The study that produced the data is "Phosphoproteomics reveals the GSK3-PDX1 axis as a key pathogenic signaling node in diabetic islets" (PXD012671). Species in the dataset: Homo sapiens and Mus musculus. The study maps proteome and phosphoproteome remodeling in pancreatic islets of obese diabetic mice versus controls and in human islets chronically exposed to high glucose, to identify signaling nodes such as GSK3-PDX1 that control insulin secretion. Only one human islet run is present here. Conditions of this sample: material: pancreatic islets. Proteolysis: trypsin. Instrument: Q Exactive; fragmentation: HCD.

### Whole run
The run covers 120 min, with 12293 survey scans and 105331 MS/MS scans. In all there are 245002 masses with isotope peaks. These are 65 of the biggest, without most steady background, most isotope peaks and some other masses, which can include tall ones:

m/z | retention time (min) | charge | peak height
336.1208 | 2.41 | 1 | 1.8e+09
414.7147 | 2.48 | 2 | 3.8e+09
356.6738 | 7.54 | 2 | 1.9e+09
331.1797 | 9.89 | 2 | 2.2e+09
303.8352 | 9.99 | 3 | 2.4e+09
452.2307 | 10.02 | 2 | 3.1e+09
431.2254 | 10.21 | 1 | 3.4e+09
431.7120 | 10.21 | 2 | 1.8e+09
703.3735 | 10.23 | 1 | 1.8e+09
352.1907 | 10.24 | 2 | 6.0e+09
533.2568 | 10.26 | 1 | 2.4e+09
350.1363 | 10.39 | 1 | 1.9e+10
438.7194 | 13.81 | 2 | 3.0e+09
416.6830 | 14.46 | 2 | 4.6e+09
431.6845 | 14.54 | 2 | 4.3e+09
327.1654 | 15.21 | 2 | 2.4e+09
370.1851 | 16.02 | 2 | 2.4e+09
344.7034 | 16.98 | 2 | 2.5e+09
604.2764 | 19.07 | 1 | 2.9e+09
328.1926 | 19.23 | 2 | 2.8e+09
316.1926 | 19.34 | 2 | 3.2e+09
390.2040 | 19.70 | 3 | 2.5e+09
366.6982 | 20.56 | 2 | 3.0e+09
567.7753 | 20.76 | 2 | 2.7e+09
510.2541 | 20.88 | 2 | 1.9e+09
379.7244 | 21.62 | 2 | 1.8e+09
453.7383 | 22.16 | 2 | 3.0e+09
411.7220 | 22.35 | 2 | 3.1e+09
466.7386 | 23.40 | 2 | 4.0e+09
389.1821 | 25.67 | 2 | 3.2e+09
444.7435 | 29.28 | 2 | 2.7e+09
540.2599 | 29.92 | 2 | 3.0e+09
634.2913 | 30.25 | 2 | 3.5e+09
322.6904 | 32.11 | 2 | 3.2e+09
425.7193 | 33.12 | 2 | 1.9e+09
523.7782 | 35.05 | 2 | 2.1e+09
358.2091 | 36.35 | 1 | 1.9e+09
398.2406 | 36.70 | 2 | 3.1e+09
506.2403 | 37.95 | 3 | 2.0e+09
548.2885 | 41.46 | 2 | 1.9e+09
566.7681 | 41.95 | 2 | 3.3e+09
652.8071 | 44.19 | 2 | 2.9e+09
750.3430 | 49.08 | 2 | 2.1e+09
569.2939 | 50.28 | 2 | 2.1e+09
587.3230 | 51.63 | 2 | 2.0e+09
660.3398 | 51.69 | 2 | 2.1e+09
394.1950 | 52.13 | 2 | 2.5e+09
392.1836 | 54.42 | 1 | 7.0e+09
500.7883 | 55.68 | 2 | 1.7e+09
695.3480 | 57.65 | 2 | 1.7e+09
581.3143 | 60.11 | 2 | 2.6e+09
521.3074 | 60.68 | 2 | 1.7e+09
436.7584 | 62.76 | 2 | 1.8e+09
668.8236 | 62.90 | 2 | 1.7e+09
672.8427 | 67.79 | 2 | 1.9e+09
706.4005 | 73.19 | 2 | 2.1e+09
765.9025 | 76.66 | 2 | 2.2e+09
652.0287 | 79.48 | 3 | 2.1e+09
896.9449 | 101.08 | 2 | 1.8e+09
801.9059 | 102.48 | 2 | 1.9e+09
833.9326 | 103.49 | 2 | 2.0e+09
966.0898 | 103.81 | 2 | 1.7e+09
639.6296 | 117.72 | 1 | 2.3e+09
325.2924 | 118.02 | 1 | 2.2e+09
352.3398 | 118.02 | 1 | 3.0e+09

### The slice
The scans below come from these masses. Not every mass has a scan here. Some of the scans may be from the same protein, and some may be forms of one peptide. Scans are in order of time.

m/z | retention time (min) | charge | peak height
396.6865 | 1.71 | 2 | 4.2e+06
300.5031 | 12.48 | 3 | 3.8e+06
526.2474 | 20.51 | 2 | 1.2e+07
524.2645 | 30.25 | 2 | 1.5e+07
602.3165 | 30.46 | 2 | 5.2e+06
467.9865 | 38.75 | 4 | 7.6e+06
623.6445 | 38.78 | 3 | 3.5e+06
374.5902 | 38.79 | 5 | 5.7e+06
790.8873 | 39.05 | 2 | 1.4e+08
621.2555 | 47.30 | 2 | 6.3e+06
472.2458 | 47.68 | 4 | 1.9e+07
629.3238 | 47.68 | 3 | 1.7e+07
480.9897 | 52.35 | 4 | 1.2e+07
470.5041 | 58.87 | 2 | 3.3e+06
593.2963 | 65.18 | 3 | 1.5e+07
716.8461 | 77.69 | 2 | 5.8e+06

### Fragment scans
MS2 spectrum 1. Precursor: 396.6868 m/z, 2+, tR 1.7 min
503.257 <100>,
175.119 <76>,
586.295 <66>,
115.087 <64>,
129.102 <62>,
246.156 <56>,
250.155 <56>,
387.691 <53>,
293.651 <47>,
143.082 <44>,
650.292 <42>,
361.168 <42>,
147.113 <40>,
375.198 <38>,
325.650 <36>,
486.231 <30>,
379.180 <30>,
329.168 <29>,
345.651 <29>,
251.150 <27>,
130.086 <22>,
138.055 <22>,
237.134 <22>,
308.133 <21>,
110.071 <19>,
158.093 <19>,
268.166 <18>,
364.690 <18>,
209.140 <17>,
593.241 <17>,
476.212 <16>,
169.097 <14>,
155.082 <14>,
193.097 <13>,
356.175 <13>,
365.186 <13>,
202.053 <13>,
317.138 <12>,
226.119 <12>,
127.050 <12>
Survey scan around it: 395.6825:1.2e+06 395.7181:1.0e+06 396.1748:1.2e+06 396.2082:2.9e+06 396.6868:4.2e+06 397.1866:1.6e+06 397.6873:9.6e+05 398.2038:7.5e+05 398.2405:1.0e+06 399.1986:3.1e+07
Peptide: AAM(+15.99)QEAR, very high, 99%
Marked peaks: a2 (115.09) | b2 (143.08) | y1-NH3 (158.09) | y1 (175.12) | b3-CH4SO (226.12) | y2 (246.16) | y5-CH4SO²⁺ (293.65) | y5-NH3²⁺ (317.14) | y5²⁺ (325.65) | y6-CH4SO²⁺ (329.17) | y6²⁺ (361.17) | precursor-CH4SO²⁺ (364.69) | y3 (375.20) | y4-NH3 (486.23) | y4 (503.26) | y5-CH4SO (586.30) | y5 (650.29)

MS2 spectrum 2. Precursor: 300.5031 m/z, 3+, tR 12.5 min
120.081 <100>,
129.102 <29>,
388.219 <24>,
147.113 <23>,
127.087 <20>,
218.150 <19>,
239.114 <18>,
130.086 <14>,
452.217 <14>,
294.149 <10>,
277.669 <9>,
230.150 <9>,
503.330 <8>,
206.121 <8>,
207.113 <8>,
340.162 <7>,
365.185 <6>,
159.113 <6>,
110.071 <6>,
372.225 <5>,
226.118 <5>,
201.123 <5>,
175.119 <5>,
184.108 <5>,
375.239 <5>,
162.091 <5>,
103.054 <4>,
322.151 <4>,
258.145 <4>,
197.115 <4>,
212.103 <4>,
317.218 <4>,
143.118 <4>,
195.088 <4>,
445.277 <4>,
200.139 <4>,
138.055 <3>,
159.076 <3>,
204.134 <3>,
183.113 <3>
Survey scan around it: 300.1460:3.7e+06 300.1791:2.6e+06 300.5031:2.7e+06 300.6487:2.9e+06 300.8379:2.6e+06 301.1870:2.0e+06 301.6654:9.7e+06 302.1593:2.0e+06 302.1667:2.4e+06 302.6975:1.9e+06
Peptide: THTVGSVAK, very high, 99%
Marked peaks: Imm-H (110.07) | y1-H2O (129.10) | y1-NH3 (130.09) | y1 (147.11) | y3²⁺ (159.11) | y2-H2O (200.14) | y2-NH3 (201.12) | y2 (218.15) | b2 (239.11) | internal-TVG (258.15) | y3 (317.22) | b3-H2O (322.15) | b3 (340.16)

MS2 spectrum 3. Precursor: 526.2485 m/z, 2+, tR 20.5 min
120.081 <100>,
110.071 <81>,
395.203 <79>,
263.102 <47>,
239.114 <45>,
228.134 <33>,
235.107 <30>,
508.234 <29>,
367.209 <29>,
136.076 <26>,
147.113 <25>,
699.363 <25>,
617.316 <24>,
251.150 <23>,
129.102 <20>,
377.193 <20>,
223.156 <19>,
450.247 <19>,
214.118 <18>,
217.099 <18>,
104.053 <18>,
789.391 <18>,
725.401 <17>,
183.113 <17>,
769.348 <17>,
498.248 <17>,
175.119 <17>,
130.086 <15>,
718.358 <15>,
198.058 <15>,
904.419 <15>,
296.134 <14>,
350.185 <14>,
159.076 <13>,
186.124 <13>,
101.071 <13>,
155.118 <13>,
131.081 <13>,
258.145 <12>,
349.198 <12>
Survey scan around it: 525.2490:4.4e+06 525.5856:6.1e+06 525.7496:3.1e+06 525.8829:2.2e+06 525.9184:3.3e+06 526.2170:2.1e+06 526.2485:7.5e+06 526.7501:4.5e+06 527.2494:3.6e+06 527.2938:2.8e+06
Peptide: FDATSM(+15.99)HVK, very high, 98%
Marked peaks: Imm-M (104.05) | Imm-H (110.07) | Imm-F (120.08) | y1-H2O (129.10) | y1-NH3 (130.09) | y1 (147.11) | a2 (235.11) | b2 (263.10) | y7²⁺ (395.20) | y6 (718.36) | y7 (789.39) | y8 (904.42)

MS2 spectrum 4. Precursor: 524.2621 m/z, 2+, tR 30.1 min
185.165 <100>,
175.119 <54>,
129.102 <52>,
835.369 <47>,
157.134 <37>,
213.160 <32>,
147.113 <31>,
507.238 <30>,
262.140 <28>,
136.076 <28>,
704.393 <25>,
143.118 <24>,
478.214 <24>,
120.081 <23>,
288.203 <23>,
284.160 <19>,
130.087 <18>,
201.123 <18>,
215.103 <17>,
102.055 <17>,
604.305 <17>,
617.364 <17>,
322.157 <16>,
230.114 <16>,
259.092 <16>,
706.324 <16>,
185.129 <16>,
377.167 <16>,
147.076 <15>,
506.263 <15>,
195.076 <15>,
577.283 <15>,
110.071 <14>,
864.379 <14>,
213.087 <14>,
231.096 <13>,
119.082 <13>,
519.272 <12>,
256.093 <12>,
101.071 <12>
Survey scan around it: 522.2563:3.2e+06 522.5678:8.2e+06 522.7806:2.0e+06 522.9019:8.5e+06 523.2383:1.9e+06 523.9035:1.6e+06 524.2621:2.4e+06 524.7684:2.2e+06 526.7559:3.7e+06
Peptide: LVEEVTDDK, very high, 99%
Marked peaks: Imm-E (102.06) | y1-H2O (129.10) | y1-NH3 (130.09) | y1 (147.11) | a2 (185.17) | b2 (213.16) | y4-NH3²⁺ (231.10) | y2 (262.14) | y3 (377.17) | y4 (478.21) | y5 (577.28) | y6 (706.32) | y7 (835.37)

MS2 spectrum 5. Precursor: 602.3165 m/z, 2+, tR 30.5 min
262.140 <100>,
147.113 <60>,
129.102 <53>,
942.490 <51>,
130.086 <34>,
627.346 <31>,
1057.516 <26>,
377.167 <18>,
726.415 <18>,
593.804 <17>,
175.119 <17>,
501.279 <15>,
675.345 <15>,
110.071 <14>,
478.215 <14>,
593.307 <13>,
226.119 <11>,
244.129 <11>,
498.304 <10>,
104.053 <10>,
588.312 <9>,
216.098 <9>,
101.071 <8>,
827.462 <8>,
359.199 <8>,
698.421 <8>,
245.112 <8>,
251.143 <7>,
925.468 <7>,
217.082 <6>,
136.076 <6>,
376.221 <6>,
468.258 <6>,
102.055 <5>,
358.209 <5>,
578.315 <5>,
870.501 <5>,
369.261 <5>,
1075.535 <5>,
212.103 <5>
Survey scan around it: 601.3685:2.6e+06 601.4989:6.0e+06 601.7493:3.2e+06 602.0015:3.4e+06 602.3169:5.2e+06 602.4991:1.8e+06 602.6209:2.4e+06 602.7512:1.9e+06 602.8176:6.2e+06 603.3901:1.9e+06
Relative to scan 4, this peptide measures about 156.11 Da heavier. Shared peaks include scan 4's y1, y2, y3 and y4. Moved by the same mass: that scan's b2 to 369.26 (b3 here).
Peptide: RLVEEVTDDK, very high, 99%
Marked peaks: Imm-E (102.06) | y1-H2O (129.10) | y1-NH3 (130.09) | y1 (147.11) | internal-TD (217.08) | y2-H2O (244.13) | y2-NH3 (245.11) | y2 (262.14) | b3 (369.26) | y3 (377.17) | y4 (478.22) | b4 (498.30) | precursor-H2O²⁺ (593.31) | precursor-NH3²⁺ (593.80) | b5 (627.35) | a6 (698.42) | b6 (726.42) | b7 (827.46) | b8-NH3 (925.47) | b8 (942.49) | b9 (1057.52)

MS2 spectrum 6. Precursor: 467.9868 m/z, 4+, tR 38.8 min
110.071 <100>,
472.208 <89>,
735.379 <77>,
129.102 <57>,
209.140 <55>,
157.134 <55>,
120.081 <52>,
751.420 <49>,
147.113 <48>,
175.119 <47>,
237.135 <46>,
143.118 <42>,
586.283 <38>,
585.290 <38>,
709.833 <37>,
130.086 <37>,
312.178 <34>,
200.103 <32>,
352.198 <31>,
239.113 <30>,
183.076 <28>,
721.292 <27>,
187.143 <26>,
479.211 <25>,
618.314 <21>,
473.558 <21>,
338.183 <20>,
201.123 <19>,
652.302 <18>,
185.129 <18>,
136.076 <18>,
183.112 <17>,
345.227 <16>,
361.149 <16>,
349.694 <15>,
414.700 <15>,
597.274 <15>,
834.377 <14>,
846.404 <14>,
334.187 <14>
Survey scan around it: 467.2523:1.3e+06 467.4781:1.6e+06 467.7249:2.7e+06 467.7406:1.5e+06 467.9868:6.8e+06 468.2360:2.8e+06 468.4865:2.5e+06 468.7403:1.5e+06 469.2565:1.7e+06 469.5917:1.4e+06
Peptide: LTHVPQGHDGELLC(+57.02)HR, very high, 99%
Marked peaks: Imm-H (110.07) | y1 (175.12) | a2 (187.14) | y2 (312.18) | b3-H2O (334.19) | internal-THV (338.18) | y5²⁺ (349.69) | b3 (352.20) | y3 (472.21) | y12³⁺ (473.56) | y4 (585.29) | b11²⁺ (586.28) | y10²⁺ (597.27) | y11-H2O²⁺ (652.30) | y12²⁺ (709.83)

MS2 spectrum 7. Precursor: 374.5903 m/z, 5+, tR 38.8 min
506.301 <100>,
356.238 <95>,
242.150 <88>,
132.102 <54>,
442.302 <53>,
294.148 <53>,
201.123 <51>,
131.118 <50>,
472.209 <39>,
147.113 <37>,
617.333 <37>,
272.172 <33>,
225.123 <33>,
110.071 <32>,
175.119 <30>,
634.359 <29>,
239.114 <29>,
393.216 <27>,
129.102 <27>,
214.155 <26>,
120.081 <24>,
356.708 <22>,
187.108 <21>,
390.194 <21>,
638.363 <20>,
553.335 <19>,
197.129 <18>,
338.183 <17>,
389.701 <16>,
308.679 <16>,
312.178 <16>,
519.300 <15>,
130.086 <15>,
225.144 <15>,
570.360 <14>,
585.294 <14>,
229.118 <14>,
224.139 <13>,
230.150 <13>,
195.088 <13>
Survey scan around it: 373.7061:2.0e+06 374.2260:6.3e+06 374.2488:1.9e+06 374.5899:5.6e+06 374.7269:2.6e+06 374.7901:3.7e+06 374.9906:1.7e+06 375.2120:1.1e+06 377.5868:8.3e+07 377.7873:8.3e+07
The same neutral mass as scan 6, in a different charge state and at about the same time. The peaks in common include scan 6's y1, y2, y3 and y4.
Peptide: LTHVPQGHDGELLC(+57.02)HR, high, 90%
Marked peaks: Imm-H (110.07) | y1 (175.12) | b2-H2O (197.13) | y2 (312.18) | y3 (472.21) | y4 (585.29)

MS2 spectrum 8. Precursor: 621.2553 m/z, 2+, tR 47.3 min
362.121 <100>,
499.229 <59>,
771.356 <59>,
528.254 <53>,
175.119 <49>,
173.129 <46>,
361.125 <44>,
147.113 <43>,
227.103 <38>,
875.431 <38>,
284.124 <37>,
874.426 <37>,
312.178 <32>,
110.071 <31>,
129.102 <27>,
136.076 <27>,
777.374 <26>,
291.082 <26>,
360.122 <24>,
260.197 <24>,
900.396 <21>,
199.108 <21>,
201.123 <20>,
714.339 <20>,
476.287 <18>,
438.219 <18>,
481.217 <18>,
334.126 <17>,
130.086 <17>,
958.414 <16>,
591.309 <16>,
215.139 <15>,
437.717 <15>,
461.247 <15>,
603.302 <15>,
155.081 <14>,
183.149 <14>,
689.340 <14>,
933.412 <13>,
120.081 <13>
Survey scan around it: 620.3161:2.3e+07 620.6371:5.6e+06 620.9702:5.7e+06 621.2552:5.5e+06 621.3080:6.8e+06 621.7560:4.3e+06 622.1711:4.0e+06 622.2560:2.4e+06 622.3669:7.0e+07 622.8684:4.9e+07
Peptide: C(+39.99)TPEGWSEHR, moderate, 75%
Marked peaks: Imm-H (110.07) | y1 (175.12) | internal-PEG (284.12) | y2 (312.18) | y8²⁺ (499.23) | y4 (528.25) | y5 (714.34) | y6 (771.36) | y7 (900.40)

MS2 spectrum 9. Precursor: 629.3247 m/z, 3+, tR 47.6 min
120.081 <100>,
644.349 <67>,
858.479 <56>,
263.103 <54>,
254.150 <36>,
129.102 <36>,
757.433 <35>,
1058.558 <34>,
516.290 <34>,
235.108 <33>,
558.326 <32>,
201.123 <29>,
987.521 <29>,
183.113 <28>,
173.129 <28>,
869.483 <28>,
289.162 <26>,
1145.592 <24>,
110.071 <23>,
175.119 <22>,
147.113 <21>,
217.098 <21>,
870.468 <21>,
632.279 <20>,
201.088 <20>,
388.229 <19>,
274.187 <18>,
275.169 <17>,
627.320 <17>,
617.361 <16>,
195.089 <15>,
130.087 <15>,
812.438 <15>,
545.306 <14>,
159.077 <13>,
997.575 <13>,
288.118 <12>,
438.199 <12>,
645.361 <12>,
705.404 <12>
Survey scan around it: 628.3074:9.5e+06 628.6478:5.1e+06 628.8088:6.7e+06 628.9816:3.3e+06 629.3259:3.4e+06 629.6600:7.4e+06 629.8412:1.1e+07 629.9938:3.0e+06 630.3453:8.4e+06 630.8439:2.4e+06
Relative to scan 3, the neutral mass is about 834.47 Da heavier. The peaks in common include scan 3's b2 and y1. Moved by the same mass, divided by the ion's charge: that scan's y7²⁺ to 812.44 (y15²⁺ here).
Peptide: FDATSMHVKPQVAAQQK, high, 90%
Marked peaks: Imm-H (110.07) | Imm-F (120.08) | y1-H2O (129.10) | y1-NH3 (130.09) | y1 (147.11) | a2 (235.11) | b2 (263.10) | y2 (275.17) | internal-DAT (288.12) | y5 (545.31) | y11²⁺ (617.36) | y15²⁺ (812.44) | y8 (869.48) | y9 (997.58)

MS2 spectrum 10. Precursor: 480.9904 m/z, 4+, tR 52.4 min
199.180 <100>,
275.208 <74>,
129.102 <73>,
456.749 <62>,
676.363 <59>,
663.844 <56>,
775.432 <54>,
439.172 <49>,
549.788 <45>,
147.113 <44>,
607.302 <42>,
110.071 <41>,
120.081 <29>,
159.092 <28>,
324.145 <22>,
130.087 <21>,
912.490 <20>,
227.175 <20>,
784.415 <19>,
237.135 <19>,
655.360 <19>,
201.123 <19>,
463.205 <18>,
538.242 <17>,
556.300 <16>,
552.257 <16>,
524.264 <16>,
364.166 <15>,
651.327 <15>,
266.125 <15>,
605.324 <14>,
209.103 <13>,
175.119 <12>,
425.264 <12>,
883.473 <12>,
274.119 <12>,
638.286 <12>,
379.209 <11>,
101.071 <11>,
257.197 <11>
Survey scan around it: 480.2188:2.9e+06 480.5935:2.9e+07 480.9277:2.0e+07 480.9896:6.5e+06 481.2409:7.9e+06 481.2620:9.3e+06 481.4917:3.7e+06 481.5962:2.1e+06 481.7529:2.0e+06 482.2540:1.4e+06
Peptide: AHGISSQGN(+0.98)GQVEVMLHR, moderate, 80%; or AHGISSQ(+0.98)GNGQVEVMLHR, very low, 5%
Marked peaks (best match): Imm-Q (101.07) | Imm-H (110.07) | y1 (175.12) | b2 (209.10) | b3 (266.13) | b4 (379.21) | y3 (425.26) | y4 (556.30) | y6 (784.42) | y7 (883.47)

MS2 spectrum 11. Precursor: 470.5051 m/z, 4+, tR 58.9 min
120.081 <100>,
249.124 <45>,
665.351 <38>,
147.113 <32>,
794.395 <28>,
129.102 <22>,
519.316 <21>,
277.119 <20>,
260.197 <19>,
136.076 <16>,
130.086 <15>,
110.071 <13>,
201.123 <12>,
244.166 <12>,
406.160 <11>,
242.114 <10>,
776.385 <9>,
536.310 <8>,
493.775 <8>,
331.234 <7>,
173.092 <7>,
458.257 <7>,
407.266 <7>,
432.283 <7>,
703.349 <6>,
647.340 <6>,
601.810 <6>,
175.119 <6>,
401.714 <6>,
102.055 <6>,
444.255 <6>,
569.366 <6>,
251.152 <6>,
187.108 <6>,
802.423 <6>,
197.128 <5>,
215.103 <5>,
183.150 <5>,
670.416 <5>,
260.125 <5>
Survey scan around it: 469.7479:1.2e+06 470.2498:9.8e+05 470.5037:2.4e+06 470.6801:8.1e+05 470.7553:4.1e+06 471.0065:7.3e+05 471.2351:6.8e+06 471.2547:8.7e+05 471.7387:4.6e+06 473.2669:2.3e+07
Peptide: unknown
A peptide near this m/z would explain some peaks: FEEEFIK/2 at m/z 471.24, with y1 (147.11) | y2 (260.20) | b2 (277.12) | b3 (406.16) | y3 (407.27) | y4 (536.31) | y5 (665.35) | y6 (794.40)

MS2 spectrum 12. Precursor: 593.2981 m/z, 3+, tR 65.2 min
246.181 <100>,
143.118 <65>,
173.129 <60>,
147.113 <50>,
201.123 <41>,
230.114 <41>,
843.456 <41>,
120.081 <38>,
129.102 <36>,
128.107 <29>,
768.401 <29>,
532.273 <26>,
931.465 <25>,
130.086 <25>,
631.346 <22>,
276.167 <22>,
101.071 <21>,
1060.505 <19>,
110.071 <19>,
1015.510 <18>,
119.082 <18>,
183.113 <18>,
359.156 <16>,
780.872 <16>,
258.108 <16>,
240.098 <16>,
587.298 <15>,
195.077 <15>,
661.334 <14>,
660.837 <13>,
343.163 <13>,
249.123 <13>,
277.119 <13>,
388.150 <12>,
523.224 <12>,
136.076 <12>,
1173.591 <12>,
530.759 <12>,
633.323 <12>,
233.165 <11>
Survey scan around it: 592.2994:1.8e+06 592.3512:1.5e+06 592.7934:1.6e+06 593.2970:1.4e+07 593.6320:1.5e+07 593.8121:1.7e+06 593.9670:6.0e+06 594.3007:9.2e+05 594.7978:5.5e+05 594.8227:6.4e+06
Peptide: VTQEFLEYHVNGDVK, very high, 99%
Marked peaks: Imm-Q (101.07) | Imm-H (110.07) | Imm-F (120.08) | y1-H2O (129.10) | y1-NH3 (130.09) | Imm-Y (136.08) | y1 (147.11) | a2 (173.13) | b2-H2O (183.11) | b2 (201.12) | internal-TQ (230.11) | internal-QE-H2O (240.10) | y2 (246.18) | internal-EF-CO (249.12) | internal-QE (258.11) | internal-EF (277.12) | internal-TQE (359.16) | y9²⁺ (530.76) | y5 (532.27) | y10²⁺ (587.30) | y6 (631.35) | y11²⁺ (660.84) | y11²⁺ iso1 (661.33) | y7 (768.40) | y13-NH3²⁺ (780.87) | y8 (931.47) | y9 (1060.51) | y10 (1173.59)

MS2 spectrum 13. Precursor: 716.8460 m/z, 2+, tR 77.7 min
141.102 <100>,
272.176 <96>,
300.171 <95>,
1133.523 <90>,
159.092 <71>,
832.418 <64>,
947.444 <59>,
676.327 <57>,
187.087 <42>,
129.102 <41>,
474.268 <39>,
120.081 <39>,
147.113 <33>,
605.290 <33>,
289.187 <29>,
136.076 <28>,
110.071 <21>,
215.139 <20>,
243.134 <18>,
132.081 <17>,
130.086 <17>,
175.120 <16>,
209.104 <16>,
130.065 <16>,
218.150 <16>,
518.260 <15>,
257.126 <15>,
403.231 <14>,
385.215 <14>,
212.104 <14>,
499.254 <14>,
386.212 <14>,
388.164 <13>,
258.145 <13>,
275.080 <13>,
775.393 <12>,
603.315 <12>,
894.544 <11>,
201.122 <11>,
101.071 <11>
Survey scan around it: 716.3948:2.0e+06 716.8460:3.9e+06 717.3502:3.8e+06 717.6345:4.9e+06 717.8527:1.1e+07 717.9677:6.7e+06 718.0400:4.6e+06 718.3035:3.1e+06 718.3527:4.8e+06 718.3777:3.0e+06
Peptide: LWWDGVASDQQK, very high, 99%
Marked peaks: Imm-Q (101.07) | y1-H2O (129.10) | y1-NH3 (130.09) | y1 (147.11) | Imm-W (159.09) | internal-QQ (257.13) | y2-NH3 (258.15) | a2 (272.18) | b2 (300.17) | y3 (403.23) | y4 (518.26) | y5 (605.29) | y6 (676.33) | y7 (775.39) | y8 (832.42) | y9 (947.44) | y10 (1133.52)

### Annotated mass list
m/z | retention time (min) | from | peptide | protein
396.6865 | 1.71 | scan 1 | AAM(+15.99)QEAR | MAN2B2
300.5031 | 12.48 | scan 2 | THTVGSVAK | VIL1
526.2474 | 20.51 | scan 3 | FDATSM(+15.99)HVK | VIL1
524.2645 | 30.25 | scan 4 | LVEEVTDDK | HDDC3
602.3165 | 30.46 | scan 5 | RLVEEVTDDK | HDDC3
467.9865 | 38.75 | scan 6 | LTHVPQGHDGELLC(+57.02)HR | MAN2B2
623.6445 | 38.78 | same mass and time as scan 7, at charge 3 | LTHVPQGHDGELLC(+57.02)HR | MAN2B2
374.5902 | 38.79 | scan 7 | LTHVPQGHDGELLC(+57.02)HR | MAN2B2
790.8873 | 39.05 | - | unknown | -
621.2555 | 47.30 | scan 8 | C(+39.99)TPEGWSEHR (uncertain) | HDDC3, if the peptide is right
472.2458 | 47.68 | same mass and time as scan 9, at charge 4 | FDATSMHVKPQVAAQQK | VIL1
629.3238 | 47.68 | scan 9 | FDATSMHVKPQVAAQQK | VIL1
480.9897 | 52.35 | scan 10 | AHGISSQGN(+0.98)GQVEVMLHR (uncertain) | MAN2B2
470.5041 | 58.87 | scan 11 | unknown | -
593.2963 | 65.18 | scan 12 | VTQEFLEYHVNGDVK | MAN2B2
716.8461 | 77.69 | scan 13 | LWWDGVASDQQK | MAN2B2

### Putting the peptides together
- Scans 1, 6, 7, 10, 12 and 13: 5 peptides of Epididymis-specific alpha-mannosidase (MAN2B2, Q9Y2E5). These scans cover residues 82-93, 182-188, 613-627, 684-699 and 778-795 of its 1009 residues.
- Scans 2, 3 and 9: 3 peptides of Villin-1 (VIL1, P09327). These scans cover residues 361-369 and 375-391 of its 827 residues.
- Scans 4 and 5: 2 peptides of Guanosine-3',5'-bis(diphosphate) 3'-pyrophosphohydrolase MESH1 (HDDC3, Q8N4P3). These scans cover residues 84-93 of its 179 residues. Scan 8 may belong here too.